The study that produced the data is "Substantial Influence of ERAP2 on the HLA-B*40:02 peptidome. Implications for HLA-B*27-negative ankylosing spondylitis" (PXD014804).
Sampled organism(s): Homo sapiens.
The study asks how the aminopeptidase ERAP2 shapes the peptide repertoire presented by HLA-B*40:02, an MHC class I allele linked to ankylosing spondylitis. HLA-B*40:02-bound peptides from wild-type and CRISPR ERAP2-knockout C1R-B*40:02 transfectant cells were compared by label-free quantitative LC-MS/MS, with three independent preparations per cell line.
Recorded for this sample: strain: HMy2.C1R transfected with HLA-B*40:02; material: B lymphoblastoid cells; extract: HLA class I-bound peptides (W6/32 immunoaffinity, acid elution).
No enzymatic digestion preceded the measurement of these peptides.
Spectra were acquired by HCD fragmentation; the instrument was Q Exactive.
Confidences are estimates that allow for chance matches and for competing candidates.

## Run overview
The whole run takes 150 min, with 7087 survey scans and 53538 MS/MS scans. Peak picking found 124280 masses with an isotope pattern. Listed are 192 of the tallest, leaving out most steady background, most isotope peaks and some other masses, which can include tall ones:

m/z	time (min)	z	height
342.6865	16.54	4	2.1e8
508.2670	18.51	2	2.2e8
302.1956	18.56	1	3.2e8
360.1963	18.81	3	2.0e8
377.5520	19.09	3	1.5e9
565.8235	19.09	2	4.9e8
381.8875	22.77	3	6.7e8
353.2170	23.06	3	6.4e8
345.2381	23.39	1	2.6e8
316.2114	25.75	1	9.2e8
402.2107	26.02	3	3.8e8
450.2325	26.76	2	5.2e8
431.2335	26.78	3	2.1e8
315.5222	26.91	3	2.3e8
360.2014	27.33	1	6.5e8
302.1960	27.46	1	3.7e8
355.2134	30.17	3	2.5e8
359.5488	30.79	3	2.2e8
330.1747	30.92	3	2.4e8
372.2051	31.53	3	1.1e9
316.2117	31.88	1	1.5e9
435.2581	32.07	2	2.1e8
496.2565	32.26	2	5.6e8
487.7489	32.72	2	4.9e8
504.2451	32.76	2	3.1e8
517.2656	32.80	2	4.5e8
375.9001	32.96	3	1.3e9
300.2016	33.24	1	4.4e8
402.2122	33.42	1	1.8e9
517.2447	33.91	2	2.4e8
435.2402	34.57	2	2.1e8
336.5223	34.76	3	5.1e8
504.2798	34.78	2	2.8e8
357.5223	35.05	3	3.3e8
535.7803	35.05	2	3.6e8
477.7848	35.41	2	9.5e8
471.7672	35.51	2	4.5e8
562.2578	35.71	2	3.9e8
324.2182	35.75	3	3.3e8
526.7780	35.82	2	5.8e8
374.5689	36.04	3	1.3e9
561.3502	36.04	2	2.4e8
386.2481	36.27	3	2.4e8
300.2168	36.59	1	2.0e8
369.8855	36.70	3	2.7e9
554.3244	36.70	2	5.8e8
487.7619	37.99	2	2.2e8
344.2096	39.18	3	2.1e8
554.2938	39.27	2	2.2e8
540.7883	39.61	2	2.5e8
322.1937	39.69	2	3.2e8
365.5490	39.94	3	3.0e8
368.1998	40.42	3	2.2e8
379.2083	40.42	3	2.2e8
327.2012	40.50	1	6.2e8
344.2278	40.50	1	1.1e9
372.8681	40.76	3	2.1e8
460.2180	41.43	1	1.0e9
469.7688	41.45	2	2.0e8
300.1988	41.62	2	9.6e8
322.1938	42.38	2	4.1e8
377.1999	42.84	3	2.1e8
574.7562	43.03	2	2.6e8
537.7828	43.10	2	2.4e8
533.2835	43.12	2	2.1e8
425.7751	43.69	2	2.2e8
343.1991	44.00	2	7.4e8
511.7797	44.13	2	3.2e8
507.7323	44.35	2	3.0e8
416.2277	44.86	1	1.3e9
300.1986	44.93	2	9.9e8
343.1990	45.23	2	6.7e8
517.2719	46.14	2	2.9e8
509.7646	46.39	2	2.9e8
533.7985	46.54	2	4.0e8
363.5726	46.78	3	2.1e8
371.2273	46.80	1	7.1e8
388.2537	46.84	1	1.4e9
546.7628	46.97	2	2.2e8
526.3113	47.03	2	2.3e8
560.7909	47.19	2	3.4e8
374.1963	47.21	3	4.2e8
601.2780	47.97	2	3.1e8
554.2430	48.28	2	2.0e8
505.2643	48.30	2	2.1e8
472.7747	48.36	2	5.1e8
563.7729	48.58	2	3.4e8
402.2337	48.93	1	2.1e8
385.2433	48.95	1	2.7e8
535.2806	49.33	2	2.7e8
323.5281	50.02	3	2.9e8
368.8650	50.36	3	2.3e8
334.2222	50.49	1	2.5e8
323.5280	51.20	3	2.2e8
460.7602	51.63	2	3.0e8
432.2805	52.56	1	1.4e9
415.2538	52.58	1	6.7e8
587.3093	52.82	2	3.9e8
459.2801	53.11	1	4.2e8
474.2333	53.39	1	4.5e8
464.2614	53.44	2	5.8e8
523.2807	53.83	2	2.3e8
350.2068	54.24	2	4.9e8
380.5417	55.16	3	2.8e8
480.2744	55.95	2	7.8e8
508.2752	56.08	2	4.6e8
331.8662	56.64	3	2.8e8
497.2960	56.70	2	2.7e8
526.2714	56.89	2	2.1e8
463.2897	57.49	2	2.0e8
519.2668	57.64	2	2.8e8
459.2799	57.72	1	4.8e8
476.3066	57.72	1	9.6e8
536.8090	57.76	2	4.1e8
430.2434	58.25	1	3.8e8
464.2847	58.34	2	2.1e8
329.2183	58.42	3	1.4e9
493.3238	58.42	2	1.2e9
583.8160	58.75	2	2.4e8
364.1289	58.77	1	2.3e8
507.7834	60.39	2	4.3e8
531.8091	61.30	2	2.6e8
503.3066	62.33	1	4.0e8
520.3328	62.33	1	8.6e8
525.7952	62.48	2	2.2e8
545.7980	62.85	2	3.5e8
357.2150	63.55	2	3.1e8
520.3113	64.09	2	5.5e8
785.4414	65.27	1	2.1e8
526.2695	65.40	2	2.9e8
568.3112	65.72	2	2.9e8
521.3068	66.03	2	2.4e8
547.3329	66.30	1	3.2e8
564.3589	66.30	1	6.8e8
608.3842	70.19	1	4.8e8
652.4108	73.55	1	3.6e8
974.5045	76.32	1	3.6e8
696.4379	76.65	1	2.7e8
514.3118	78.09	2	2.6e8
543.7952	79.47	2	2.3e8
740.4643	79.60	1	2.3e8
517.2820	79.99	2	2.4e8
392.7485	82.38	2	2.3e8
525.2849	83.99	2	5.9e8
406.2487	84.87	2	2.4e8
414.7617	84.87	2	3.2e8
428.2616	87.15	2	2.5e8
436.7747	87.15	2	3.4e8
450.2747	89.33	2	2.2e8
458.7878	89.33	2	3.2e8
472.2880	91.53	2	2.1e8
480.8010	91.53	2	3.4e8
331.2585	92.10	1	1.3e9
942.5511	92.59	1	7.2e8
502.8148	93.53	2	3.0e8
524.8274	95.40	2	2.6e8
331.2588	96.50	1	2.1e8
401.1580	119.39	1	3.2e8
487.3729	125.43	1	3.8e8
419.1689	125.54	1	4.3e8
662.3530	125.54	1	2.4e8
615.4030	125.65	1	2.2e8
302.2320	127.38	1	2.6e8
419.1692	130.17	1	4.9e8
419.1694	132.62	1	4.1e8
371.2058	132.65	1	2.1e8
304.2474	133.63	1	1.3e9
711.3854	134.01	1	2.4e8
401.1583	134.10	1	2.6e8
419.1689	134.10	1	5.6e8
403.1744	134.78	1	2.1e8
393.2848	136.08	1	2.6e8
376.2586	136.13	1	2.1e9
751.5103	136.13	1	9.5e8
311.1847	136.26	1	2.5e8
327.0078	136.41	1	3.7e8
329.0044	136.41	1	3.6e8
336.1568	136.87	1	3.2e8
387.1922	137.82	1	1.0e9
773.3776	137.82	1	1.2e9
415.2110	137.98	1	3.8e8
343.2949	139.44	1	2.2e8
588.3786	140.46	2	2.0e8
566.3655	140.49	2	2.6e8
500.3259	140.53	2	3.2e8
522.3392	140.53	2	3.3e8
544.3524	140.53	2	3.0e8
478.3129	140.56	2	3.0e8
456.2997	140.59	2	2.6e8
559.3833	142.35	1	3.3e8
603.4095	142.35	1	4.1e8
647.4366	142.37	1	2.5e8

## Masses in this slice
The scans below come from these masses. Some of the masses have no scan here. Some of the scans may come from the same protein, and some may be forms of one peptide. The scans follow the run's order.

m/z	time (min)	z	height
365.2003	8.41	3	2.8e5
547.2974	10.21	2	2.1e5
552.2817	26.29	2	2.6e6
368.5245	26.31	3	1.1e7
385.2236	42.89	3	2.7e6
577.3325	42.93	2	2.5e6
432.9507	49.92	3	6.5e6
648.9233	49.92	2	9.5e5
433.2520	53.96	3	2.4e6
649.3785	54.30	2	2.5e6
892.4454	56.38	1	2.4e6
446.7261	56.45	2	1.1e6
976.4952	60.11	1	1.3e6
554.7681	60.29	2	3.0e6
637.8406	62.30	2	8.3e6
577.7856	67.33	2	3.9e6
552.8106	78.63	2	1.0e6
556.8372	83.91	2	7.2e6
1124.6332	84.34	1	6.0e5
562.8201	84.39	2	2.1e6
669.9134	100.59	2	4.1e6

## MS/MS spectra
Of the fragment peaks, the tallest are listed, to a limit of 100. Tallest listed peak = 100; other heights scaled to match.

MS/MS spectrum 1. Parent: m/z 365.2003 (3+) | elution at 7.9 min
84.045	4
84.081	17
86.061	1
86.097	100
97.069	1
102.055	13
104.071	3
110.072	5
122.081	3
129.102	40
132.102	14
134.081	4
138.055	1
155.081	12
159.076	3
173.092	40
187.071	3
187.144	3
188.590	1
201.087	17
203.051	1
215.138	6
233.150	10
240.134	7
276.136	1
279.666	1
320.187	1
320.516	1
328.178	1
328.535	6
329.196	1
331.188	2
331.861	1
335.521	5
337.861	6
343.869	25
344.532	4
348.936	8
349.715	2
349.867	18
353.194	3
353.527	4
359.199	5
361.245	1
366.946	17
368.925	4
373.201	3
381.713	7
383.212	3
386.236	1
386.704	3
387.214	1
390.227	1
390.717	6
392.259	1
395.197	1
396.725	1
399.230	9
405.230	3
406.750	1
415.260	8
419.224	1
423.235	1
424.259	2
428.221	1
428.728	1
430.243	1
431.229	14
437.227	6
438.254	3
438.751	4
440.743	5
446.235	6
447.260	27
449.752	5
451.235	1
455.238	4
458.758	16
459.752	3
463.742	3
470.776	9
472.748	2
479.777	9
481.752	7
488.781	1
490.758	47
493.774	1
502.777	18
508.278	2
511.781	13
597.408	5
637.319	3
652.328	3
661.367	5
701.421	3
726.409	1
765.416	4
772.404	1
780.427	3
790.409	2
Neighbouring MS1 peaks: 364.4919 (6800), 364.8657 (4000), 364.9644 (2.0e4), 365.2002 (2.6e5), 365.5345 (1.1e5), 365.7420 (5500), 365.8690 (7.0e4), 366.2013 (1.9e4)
Marked peaks:
mz,ion
132.10,y1
233.15,y2
361.25,y3
508.28,y4
637.32,y5
765.42,y6
383.21,y6²⁺
447.26,y7²⁺
511.78,y8²⁺
201.09,b2
431.23,b7²⁺
481.75,b8²⁺
215.14,y2-H2O
701.42,y6-CH4SO
415.26,y7-CH4SO²⁺
438.25,y7-H2O²⁺
438.75,y7-NH3²⁺
502.78,y8-H2O²⁺
472.75,b8-H2O²⁺
173.09,a2
343.87,parent-CH4SO³⁺
359.20,parent-H2O³⁺
276.14,int M(+15.99)K
84.05,imm E-H2O
84.08,imm K-NH3
86.10,imm L/I
102.06,imm E
Suggested sequence: AEKKEM(+15.99)KTI
Match confidence: 90%
Protein: Actin-related protein 2/3 complex subunit 2 (ARPC2, O15144)

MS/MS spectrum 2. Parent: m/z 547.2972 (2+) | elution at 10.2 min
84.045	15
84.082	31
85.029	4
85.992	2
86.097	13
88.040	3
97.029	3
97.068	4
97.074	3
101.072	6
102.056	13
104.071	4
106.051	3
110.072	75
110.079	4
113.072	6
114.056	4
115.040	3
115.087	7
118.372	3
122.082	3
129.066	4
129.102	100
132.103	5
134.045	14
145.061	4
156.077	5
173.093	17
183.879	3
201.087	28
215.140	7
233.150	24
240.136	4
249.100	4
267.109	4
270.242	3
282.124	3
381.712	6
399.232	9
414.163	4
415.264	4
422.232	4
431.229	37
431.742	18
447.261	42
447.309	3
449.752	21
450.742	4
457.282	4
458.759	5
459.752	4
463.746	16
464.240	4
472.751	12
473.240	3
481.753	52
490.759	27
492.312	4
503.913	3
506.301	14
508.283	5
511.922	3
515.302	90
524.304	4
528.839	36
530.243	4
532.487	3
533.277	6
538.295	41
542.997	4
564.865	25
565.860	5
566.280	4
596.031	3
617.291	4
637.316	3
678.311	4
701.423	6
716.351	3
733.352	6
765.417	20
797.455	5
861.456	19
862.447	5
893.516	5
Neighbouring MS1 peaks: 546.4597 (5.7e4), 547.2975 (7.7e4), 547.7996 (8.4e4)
Same neutral mass as scan 1, at another charge, but 2 min later. Recurring here: scan 1's b7²⁺, b8²⁺, y1, y2, y4, y5, y6 and y7²⁺.
Marked peaks:
mz,ion
132.10,y1
233.15,y2
508.28,y4
637.32,y5
765.42,y6
893.52,y7
447.26,y7²⁺
201.09,b2
457.28,b4
733.35,b6
861.46,b7
431.23,b7²⁺
481.75,b8²⁺
215.14,y2-H2O
701.42,y6-CH4SO
415.26,y7-CH4SO²⁺
797.46,b7-CH4SO
472.75,b8-H2O²⁺
473.24,b8-NH3²⁺
173.09,a2
515.30,parent-CH4SO²⁺
538.30,parent-H2O²⁺
533.28,int KKEM(+15.99)
84.05,imm E-H2O
84.08,imm K-NH3
86.10,imm L/I
102.06,imm E
Suggested sequence: AEKKEM(+15.99)KTI
Match confidence: 90%
Protein: Actin-related protein 2/3 complex subunit 2 (ARPC2, O15144)

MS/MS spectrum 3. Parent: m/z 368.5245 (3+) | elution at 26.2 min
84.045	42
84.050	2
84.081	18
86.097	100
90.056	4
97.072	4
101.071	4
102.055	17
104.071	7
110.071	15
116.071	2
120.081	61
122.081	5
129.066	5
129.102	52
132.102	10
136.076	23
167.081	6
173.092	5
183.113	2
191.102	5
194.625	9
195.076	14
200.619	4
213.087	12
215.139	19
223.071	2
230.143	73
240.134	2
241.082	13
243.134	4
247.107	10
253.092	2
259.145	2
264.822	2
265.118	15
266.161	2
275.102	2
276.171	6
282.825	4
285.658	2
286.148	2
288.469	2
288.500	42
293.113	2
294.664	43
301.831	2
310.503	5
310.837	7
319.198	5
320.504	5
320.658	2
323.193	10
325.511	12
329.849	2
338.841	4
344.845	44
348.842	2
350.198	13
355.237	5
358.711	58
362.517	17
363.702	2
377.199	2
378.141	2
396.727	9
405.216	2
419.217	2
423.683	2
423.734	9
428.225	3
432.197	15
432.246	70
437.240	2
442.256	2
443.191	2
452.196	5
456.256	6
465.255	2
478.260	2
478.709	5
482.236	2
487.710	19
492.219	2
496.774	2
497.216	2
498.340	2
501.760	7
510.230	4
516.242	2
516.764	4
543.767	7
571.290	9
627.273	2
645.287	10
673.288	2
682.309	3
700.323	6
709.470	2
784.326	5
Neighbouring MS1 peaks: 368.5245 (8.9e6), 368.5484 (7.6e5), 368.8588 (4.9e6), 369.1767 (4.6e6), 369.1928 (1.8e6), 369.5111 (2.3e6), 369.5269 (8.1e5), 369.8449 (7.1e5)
Marked peaks:
mz,ion
90.06,y1
230.14,y4²⁺
294.66,y5²⁺
358.71,y6²⁺
432.25,y7²⁺
288.50,y7³⁺
241.08,b2
516.24,b4
645.29,b5
442.26,y4-NH3
571.29,y5-NH3
285.66,y5-H2O²⁺
286.15,y5-NH3²⁺
350.20,y6-NH3²⁺
423.73,y7-NH3²⁺
223.07,b2-H2O
627.27,b5-H2O
84.05,a1
213.09,a2
362.52,parent-H2O³⁺
276.17,int FK
405.22,int EFK
84.08,imm K-NH3
101.07,imm Q
102.06,imm E
120.08,imm F
Suggested sequence: (-17.03)-QEFKEGRRA
Match confidence: 99%
Protein: Actin-related protein 2/3 complex subunit 2 (ARPC2, O15144)

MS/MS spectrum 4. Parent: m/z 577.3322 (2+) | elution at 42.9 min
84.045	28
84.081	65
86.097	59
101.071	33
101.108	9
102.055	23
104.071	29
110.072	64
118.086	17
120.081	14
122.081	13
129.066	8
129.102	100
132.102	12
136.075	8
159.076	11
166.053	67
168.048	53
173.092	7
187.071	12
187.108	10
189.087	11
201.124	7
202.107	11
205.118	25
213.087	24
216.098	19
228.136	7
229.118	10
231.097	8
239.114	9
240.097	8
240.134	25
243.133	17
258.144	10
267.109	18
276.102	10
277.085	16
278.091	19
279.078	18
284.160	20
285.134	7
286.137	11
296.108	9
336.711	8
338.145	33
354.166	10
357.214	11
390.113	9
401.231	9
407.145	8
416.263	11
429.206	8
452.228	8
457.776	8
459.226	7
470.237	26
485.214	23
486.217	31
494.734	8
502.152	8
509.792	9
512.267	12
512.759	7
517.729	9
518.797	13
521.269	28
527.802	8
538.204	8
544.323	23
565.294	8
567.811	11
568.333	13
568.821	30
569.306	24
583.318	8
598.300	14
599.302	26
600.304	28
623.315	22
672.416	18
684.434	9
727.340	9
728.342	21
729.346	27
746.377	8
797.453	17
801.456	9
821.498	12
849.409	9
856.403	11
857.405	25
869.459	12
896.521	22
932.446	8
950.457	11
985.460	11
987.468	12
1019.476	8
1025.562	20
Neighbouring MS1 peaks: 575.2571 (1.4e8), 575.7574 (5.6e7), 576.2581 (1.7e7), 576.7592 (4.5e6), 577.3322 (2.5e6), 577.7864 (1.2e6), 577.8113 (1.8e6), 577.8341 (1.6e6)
Marked peaks:
mz,ion
118.09,y1
470.24,y4
583.32,y5
797.45,y7
896.52,y8
1025.56,y9
258.14,b2
357.21,b3
684.43,b6
821.50,b7
518.80,b9²⁺
228.14,y2-H2O
229.12,y2-NH3
452.23,y4-H2O
240.13,b2-H2O
509.79,b9-H2O²⁺
101.11,a1
568.33,parent-H2O²⁺
568.82,parent-NH3²⁺
84.05,imm E-H2O
84.08,imm K-NH3
86.10,imm L/I
101.07,imm Q
102.06,imm E
110.07,imm H
Suggested sequence: KEVTLIHSQV
Match confidence: 99%
Protein: Ferroptosis suppressor protein 1 (AIFM2, Q9BRQ8)

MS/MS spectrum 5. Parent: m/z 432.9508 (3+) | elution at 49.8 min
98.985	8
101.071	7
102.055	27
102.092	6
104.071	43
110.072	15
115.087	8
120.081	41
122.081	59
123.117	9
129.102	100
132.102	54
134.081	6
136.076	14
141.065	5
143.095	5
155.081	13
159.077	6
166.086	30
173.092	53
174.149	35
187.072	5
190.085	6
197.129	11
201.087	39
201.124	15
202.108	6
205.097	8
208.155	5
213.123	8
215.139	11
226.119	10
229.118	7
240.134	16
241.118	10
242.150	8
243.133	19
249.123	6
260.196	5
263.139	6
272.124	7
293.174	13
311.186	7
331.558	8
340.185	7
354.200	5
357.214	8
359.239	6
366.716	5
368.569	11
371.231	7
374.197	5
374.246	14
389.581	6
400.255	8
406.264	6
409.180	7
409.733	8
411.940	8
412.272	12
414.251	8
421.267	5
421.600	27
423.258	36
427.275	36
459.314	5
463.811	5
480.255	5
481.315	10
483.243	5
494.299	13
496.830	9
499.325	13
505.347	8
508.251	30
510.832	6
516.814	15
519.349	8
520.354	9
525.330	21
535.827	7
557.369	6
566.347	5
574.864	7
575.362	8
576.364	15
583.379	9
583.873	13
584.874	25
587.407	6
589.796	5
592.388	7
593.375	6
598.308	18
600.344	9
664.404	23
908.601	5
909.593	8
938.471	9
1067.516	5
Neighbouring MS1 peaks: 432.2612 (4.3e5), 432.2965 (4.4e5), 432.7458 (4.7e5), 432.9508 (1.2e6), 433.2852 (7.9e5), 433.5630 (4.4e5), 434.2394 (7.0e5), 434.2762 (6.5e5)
Marked peaks:
mz,ion
132.10,y1
463.81,y8²⁺
520.35,y9²⁺
584.87,y10²⁺
371.23,b3
519.35,b9²⁺
583.38,b10²⁺
242.15,y2-H2O
243.13,y2-NH3
909.59,y8-NH3
576.36,y10-NH3²⁺
240.13,b2-H2O
241.12,b2-NH3
354.20,b3-NH3
510.83,b9-NH3²⁺
574.86,b10-NH3²⁺
427.28,parent-NH3³⁺
101.07,imm Q
102.06,imm E
575.36,b10-NH3²⁺ M+1
Suggested sequence: KEILLRKGVQL
Match confidence: 99%
Protein: Ferroptosis suppressor protein 1 (AIFM2, Q9BRQ8)

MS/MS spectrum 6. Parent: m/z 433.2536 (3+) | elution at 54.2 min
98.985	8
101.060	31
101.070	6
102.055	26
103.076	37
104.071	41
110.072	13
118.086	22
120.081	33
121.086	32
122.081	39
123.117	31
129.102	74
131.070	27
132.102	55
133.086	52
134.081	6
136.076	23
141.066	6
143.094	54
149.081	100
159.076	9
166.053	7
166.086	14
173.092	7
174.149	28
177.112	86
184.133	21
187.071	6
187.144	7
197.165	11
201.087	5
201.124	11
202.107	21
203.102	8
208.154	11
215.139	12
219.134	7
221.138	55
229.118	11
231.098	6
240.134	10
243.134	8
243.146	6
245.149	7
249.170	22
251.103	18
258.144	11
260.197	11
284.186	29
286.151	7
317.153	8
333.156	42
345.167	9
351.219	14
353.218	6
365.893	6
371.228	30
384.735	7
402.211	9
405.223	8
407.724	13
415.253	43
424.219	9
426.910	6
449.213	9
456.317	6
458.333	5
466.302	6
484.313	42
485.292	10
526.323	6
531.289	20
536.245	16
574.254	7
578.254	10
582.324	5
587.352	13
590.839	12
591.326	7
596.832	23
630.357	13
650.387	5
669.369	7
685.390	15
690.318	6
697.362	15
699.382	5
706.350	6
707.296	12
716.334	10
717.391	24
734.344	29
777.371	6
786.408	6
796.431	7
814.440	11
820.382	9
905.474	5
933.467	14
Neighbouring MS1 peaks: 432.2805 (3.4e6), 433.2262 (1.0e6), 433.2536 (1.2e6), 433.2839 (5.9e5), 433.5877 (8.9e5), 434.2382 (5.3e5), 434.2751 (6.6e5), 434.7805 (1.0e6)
Marked peaks:
mz,ion
118.09,y1
531.29,y4
630.36,y5
717.39,y6
814.44,y7
407.72,y7²⁺
258.14,b2
371.23,b3
484.31,b4
526.32,b9²⁺
590.84,b10²⁺
229.12,y2-H2O
699.38,y6-H2O
796.43,y7-H2O
240.13,b2-H2O
353.22,b3-H2O
177.11,b3-H2O²⁺
466.30,b4-H2O
650.39,b6-H2O
582.32,b10-NH3²⁺
456.32,a4
101.07,imm Q
102.06,imm E
Suggested sequence: KELLPSVRQEV
Match confidence: 99%
Protein: Ferroptosis suppressor protein 1 (AIFM2, Q9BRQ8)

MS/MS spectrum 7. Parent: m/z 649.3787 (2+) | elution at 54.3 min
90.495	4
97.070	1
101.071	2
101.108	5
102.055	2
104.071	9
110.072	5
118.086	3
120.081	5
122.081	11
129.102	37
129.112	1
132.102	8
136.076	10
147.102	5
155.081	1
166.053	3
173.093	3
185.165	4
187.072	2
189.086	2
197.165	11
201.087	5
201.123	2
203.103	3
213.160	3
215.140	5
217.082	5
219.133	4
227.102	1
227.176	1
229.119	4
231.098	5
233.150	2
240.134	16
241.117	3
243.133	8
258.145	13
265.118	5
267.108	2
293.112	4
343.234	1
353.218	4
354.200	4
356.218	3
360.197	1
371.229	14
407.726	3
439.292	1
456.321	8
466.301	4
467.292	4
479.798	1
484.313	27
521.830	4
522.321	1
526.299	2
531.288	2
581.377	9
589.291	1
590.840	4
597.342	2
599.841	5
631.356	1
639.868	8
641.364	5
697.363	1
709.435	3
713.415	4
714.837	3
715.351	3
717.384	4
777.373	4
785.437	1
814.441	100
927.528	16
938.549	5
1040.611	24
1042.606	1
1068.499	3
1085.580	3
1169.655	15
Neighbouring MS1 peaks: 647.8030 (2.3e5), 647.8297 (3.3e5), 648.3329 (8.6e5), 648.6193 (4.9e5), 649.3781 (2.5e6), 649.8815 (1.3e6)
The same neutral mass as scan 6, at another charge and at about the same time. The peaks in common include that scan's b3, b4, b10²⁺, y1, y4, y6, y7 and y7²⁺.
Marked peaks:
mz,ion
118.09,y1
531.29,y4
717.38,y6
814.44,y7
407.73,y7²⁺
927.53,y8
1040.61,y9
1169.66,y10
258.15,b2
371.23,b3
484.31,b4
590.84,b10²⁺
229.12,y2-H2O
240.13,b2-H2O
241.12,b2-NH3
353.22,b3-H2O
354.20,b3-NH3
466.30,b4-H2O
467.29,b4-NH3
101.11,a1
343.23,a3
456.32,a4
215.14,int EL-CO
227.18,int LL
243.13,int EL
356.22,int ELL
697.36,int PSVRQE
101.07,imm Q
102.06,imm E
129.11,imm R
Suggested sequence: KELLPSVRQEV
Match confidence: 99%
Protein: Ferroptosis suppressor protein 1 (AIFM2, Q9BRQ8)

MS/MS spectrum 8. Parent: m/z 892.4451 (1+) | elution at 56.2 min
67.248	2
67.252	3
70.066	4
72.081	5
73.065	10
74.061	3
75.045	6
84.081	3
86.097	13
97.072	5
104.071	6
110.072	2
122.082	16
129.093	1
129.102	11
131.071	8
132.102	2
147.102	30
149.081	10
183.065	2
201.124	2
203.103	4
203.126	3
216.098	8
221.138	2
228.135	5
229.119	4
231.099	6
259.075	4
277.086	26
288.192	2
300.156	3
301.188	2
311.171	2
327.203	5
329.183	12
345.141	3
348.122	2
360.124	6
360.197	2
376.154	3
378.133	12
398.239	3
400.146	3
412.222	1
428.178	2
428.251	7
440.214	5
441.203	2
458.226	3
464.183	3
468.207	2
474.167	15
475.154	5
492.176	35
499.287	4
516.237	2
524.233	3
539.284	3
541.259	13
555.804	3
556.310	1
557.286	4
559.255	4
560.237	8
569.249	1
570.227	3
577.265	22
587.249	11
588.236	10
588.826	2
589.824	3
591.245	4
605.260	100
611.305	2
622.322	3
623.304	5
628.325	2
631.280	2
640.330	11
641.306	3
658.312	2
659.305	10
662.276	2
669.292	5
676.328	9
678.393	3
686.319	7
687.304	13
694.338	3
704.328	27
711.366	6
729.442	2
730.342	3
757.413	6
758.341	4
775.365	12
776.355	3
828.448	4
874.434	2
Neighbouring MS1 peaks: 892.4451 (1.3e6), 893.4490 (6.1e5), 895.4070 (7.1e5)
Marked peaks:
mz,ion
288.19,y3
277.09,b2
378.13,b3
492.18,b4
605.26,b5
704.33,b6
775.37,b7
428.18,b4-CH4SO
474.17,b4-H2O
475.15,b4-NH3
541.26,b5-CH4SO
587.25,b5-H2O
588.24,b5-NH3
640.33,b6-CH4SO
686.32,b6-H2O
687.30,b6-NH3
711.37,b7-CH4SO
758.34,b7-NH3
464.18,a4
577.27,a5
828.45,parent-CH4SO
874.43,parent-H2O
203.10,int ET-CO
216.10,int TN
228.14,int NI
231.10,int ET
311.17,int TNI-H2O
327.20,int NIV
329.18,int TNI
345.14,int ETN
398.24,int NIVA
428.25,int TNIV
458.23,int ETNI
72.08,imm V
74.06,imm T
86.10,imm L/I
Suggested sequence: M(+15.99)ETNIVAV
Match confidence: 99%
Protein: Multidrug resistance-associated protein 1 (ABCC1, P33527)

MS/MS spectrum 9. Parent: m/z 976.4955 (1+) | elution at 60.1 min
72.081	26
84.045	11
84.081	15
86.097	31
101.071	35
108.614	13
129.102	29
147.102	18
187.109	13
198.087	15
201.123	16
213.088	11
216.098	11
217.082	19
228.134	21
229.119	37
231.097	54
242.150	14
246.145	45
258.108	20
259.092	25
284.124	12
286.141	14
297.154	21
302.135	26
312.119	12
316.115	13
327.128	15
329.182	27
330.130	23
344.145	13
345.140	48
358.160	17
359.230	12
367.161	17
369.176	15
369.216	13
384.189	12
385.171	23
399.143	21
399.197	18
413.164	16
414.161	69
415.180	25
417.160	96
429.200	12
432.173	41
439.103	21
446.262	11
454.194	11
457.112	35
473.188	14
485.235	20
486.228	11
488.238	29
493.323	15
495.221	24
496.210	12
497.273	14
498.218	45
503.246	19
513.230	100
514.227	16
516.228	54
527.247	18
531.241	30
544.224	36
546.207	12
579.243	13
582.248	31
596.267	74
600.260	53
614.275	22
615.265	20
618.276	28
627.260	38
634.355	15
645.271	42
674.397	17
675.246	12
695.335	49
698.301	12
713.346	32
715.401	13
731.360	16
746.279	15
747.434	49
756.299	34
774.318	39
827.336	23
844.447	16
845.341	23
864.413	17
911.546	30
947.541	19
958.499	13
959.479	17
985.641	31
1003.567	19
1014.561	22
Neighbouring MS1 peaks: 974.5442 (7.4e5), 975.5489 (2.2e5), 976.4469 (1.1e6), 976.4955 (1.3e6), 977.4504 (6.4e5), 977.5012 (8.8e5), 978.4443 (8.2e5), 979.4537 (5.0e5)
Marked peaks:
mz,ion
246.15,y2
359.23,y3
446.26,y4
217.08,b2
345.14,b3
432.17,b4
531.24,b5
618.28,b6
731.36,b7
228.13,y2-H2O
414.16,b4-H2O
513.23,b5-H2O
600.26,b6-H2O
713.35,b7-H2O
503.25,a5
329.18,int SIQ
72.08,imm V
84.05,imm E-H2O
86.10,imm L/I
101.07,imm Q
Suggested sequence: SEQSVSIQV
Match confidence: 99%
Protein: Zinc finger protein 551 (ZNF551, Q7Z340)
Probably mixed in: TEADVEEAL [z=1] - b2 231.10, b3 302.14, b4 417.16, b5 516.23, b6 645.27, b7 774.32

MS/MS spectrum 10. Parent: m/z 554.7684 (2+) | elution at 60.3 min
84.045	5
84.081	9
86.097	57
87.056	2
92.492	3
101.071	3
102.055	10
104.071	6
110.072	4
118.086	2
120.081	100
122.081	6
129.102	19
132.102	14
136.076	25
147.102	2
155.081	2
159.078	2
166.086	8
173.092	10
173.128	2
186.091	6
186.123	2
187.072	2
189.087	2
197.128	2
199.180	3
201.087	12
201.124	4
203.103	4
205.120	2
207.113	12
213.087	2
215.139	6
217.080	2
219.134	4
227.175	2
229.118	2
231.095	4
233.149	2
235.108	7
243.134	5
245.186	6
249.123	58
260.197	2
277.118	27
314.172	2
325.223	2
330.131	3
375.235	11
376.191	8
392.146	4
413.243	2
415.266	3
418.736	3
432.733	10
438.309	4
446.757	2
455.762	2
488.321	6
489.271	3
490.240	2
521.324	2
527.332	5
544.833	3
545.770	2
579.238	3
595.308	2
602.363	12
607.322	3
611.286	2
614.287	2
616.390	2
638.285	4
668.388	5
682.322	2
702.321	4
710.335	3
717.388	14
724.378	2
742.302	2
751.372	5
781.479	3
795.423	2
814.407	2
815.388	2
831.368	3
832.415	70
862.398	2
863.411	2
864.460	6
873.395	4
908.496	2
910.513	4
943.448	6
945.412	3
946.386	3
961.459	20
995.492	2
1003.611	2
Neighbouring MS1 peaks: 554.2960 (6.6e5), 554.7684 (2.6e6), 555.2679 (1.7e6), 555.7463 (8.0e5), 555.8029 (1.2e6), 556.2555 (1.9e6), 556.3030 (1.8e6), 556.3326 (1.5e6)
Marked peaks:
mz,ion
132.10,y1
219.13,y2
375.24,y3
488.32,y4
602.36,y5
717.39,y6
832.42,y7
961.46,y8
277.12,b2
392.15,b3
201.12,y2-H2O
814.41,y7-H2O
815.39,y7-NH3
943.45,y8-H2O
249.12,a2
84.05,imm E-H2O
86.10,imm L/I
87.06,imm N
102.06,imm E
120.08,imm F
Suggested sequence: FEDDNIRSL
Match confidence: 99%
Protein: Glucoside xylosyltransferase 1 (GXYLT1, Q4G148)
Probably mixed in: GERFPDENF [z=2] - y1 166.09, b2 187.07, b4 490.24, b6 702.32, b7 831.37, b8 945.41

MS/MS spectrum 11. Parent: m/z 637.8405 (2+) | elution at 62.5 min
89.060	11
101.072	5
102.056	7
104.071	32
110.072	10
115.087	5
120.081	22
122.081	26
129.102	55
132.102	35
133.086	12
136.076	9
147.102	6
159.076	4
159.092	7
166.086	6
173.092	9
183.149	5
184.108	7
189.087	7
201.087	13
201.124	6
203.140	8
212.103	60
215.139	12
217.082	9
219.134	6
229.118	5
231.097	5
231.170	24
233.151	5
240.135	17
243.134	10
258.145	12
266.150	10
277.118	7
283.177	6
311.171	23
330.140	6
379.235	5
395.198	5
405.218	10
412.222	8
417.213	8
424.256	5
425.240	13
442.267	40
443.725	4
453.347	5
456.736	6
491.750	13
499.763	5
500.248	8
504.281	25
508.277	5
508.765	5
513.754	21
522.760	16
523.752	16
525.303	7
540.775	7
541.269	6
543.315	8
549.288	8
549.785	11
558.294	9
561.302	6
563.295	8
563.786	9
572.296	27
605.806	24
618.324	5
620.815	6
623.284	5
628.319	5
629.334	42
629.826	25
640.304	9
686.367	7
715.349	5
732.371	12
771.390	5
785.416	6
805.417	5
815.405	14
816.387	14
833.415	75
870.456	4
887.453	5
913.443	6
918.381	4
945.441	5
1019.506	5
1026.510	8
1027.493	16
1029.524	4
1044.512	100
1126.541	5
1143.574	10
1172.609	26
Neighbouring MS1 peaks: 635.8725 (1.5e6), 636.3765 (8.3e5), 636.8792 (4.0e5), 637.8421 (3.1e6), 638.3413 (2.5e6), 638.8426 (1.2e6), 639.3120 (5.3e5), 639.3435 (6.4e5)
Marked peaks:
mz,ion
132.10,y1
231.17,y2
442.27,y4
543.32,y5
771.39,y8
870.46,y9
258.15,b2
405.22,b3
504.28,b4
561.30,b5
618.32,b6
732.37,b7
833.42,b8
417.21,b8²⁺
1044.51,b10
522.76,b10²⁺
1143.57,b11
572.30,b11²⁺
424.26,y4-H2O
425.24,y4-NH3
525.30,y5-H2O
240.14,b2-H2O
715.35,b7-NH3
815.41,b8-H2O
816.39,b8-NH3
913.44,b9-NH3
456.74,b9-H2O²⁺
1026.51,b10-H2O
1027.49,b10-NH3
513.75,b10-H2O²⁺
1126.54,b11-NH3
563.30,b11-H2O²⁺
563.79,b11-NH3²⁺
805.42,a8
629.33,parent-NH3²⁺
184.11,int PN-CO
212.10,int PN
277.12,int EF
311.17,int PNV
330.14,int GGNT
412.22,int TPNV
102.06,imm E
120.08,imm F
Suggested sequence: KEFVGGNTPNVL
Match confidence: 99%
Protein: Apolipoprotein L2 (APOL2, Q9BQE5)

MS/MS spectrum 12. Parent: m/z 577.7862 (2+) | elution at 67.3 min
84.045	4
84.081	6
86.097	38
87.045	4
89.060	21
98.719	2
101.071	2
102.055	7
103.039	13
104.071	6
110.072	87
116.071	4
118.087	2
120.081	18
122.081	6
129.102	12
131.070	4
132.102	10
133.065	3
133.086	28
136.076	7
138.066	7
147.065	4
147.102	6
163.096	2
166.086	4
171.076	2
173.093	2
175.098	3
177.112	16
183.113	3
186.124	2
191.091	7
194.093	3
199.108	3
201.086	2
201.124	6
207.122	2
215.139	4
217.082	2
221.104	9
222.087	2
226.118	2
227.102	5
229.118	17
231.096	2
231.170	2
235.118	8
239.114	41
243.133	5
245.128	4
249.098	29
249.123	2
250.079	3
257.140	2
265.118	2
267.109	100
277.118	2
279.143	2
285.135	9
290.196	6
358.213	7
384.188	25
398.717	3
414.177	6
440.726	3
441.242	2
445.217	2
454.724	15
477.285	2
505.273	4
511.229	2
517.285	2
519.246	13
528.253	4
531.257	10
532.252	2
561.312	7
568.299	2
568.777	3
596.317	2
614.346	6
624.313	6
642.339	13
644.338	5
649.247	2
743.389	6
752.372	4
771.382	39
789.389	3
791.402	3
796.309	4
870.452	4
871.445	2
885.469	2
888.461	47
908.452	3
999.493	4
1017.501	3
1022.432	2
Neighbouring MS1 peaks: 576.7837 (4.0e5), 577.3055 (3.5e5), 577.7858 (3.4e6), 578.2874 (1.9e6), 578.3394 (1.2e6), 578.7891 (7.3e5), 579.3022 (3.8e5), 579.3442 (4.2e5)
Marked peaks:
mz,ion
118.09,y1
384.19,y3
531.26,y4
644.34,y5
791.40,y6
888.46,y7
1017.50,y8
267.11,b2
511.23,b4
624.31,b5
771.38,b6
454.72,b7²⁺
519.25,b8²⁺
229.12,y2-H2O
870.45,y7-H2O
999.49,y8-H2O
249.10,b2-H2O
239.11,a2
596.32,a5
743.39,a6
568.78,parent-H2O²⁺
199.11,int EP-CO
227.10,int EP
245.13,int PF
257.14,int FH-CO
285.14,int FH
358.21,int PFI
414.18,int FHE
642.34,int PFIFH
84.05,imm E-H2O
86.10,imm L/I
102.06,imm E
110.07,imm H
120.08,imm F
Suggested sequence: HEPFIFHEV
Match confidence: 99%
Protein: Zinc finger protein 776 (ZNF776, Q68DI1)

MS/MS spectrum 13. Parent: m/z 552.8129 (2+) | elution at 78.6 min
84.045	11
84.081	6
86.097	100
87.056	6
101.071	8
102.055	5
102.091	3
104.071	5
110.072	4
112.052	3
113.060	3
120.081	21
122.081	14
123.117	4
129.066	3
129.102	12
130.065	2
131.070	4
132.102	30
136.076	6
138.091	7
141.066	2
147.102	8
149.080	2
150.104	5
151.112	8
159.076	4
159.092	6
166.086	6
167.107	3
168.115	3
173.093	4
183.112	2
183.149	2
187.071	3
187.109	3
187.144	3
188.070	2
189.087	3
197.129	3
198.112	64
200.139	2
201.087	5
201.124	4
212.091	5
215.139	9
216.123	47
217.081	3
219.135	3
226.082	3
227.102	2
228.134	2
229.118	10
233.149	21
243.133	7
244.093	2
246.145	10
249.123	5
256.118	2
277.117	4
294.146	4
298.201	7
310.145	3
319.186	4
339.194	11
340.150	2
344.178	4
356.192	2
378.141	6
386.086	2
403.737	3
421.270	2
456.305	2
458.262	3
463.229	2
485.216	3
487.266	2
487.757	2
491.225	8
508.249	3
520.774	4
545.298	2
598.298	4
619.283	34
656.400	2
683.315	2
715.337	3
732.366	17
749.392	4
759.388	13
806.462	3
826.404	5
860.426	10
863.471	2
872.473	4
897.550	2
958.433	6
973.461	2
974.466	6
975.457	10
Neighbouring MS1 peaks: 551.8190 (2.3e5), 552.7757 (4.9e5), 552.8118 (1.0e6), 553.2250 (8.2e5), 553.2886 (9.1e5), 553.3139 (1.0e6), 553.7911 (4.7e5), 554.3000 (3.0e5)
Marked peaks:
mz,ion
132.10,y1
233.15,y2
217.08,b2
458.26,b4
545.30,b5
759.39,b7
872.47,b8
487.27,b9²⁺
215.14,y2-H2O
189.09,a2
84.05,imm E-H2O
84.08,imm K-NH3
86.10,imm L/I
102.06,imm E
Suggested sequence: SEKISVDITL
Match confidence: 99%
Protein: Cyclic GMP-AMP synthase (CGAS, Q8N884)

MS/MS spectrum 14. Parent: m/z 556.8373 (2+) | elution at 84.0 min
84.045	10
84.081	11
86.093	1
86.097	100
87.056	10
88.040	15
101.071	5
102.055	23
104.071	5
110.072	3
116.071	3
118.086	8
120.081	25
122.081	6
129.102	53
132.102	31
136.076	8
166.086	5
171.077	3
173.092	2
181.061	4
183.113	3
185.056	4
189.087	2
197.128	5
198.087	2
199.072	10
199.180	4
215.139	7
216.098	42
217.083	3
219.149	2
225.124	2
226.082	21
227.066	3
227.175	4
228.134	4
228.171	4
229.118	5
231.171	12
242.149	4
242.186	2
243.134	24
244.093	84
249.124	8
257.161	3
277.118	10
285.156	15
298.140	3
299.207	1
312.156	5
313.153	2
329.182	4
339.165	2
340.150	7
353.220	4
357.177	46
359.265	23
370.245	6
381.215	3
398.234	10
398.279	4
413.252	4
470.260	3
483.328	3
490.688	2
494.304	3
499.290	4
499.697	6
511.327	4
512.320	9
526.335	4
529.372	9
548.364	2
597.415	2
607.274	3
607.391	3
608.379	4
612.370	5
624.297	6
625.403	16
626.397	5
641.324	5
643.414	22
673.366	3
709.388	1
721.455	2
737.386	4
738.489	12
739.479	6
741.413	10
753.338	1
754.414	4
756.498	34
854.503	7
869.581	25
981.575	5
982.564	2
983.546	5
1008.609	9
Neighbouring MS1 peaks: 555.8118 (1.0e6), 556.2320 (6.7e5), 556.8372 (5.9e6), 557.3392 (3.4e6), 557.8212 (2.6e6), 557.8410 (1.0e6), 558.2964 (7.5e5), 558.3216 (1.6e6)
Marked peaks:
mz,ion
132.10,y1
231.17,y2
359.27,y3
529.37,y5
643.41,y6
756.50,y7
869.58,y8
244.09,b2
357.18,b3
470.26,b4
641.32,b6
754.41,b7
981.58,b9
226.08,b2-H2O
227.07,b2-NH3
339.17,b3-H2O
340.15,b3-NH3
624.30,b6-NH3
737.39,b7-NH3
87.06,a1
216.10,a2
329.18,a3
199.18,int IL-CO
215.14,int EI-CO
225.12,int EI-H2O
227.18,int IL
228.13,int LN
228.17,int KV
242.19,int IK
243.13,int EI
285.16,int LNG
299.21,int GIK
398.28,int GIKV
413.25,int NGIK
84.05,imm E-H2O
84.08,imm K-NH3
86.10,imm L/I
102.06,imm E
Suggested sequence: NEILNGIKVL
Match confidence: 99%
Protein: Multidrug resistance-associated protein 1 (ABCC1, P33527)

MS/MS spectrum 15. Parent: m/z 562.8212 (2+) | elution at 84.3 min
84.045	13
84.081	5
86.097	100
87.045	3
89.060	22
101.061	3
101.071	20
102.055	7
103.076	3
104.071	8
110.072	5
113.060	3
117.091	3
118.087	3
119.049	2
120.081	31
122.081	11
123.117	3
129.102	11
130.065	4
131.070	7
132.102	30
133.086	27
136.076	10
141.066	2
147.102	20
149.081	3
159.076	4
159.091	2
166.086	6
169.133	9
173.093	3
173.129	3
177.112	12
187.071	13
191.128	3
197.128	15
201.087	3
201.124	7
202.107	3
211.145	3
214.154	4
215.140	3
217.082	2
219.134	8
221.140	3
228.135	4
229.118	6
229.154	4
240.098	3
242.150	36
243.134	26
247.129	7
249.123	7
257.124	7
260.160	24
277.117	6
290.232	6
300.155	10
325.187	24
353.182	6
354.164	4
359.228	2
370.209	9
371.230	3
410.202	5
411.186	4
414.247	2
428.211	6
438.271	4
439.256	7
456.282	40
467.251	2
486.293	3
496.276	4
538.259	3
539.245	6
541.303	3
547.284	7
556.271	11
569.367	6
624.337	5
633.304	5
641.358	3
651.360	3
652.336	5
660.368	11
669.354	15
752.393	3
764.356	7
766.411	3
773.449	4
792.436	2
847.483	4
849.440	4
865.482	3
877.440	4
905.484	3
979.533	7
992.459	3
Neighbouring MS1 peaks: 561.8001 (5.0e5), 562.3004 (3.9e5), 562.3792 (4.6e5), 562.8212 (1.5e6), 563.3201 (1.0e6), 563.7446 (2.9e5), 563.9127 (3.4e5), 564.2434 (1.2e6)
Marked peaks:
mz,ion
132.10,y1
260.16,y2
359.23,y3
456.28,y4
569.37,y5
187.07,b2
300.16,b3
428.21,b4
556.27,b5
669.35,b6
766.41,b7
865.48,b8
242.15,y2-H2O
243.13,y2-NH3
438.27,y4-H2O
439.26,y4-NH3
410.20,b4-H2O
411.19,b4-NH3
538.26,b5-H2O
539.25,b5-NH3
652.34,b6-NH3
159.08,a2
641.36,a6
325.19,int PVQ
370.21,int IQQ
84.05,imm E-H2O
86.10,imm L/I
101.07,imm Q
102.06,imm E
Suggested sequence: GEIQQIPVQL
Match confidence: 99%
Protein: Nuclear transcription factor Y subunit gamma (NFYC, Q13952)

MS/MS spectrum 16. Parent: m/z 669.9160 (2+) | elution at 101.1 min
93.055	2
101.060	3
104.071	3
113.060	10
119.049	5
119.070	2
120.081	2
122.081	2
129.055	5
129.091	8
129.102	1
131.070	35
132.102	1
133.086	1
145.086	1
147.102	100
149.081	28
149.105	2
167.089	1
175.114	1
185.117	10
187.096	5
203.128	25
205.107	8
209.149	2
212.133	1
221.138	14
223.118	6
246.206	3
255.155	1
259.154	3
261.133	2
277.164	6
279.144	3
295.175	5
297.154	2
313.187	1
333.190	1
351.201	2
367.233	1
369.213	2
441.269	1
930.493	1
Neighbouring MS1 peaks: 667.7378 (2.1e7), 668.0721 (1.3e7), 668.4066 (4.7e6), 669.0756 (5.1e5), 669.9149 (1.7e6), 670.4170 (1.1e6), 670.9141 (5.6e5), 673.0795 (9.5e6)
Marked peaks: nothing assigned
Suggested sequence: unidentified

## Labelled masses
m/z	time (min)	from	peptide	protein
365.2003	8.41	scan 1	AEKKEM(+15.99)KTI	ARPC2
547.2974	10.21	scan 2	AEKKEM(+15.99)KTI	ARPC2
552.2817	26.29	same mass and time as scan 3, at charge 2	(-17.03)-QEFKEGRRA	ARPC2
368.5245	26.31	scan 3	(-17.03)-QEFKEGRRA	ARPC2
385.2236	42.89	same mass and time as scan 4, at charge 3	KEVTLIHSQV	AIFM2
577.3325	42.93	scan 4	KEVTLIHSQV	AIFM2
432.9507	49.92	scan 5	KEILLRKGVQL	AIFM2
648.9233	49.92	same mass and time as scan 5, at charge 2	KEILLRKGVQL	AIFM2
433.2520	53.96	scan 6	KELLPSVRQEV	AIFM2
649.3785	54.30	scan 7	KELLPSVRQEV	AIFM2
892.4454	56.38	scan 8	M(+15.99)ETNIVAV	ABCC1
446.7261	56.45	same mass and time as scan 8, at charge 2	M(+15.99)ETNIVAV	ABCC1
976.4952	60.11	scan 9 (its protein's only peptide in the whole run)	SEQSVSIQV	ZNF551 (rests on one peptide)
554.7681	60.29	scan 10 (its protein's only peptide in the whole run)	FEDDNIRSL	GXYLT1 (rests on one peptide)
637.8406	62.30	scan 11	KEFVGGNTPNVL	APOL2
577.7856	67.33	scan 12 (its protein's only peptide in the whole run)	HEPFIFHEV	ZNF776 (rests on one peptide)
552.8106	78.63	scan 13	SEKISVDITL	CGAS
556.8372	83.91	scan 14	NEILNGIKVL	ABCC1
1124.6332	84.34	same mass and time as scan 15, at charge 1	GEIQQIPVQL	NFYC
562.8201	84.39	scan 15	GEIQQIPVQL	NFYC
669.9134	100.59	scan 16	unknown	-

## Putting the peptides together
- Scans 1, 2 and 3: 2 peptides of Actin-related protein 2/3 complex subunit 2 (ARPC2, O15144). These scans cover residues 183-191 and 284-292 of its 300 residues.
- Scans 4, 5, 6 and 7: 3 peptides of Ferroptosis suppressor protein 1 (AIFM2, Q9BRQ8). These scans cover residues 168-177 and 182-203 of its 373 residues.
- Scans 8 and 14: 2 peptides of Multidrug resistance-associated protein 1 (ABCC1, P33527). These scans cover residues 506-515 and 1254-1261 of its 1531 residues.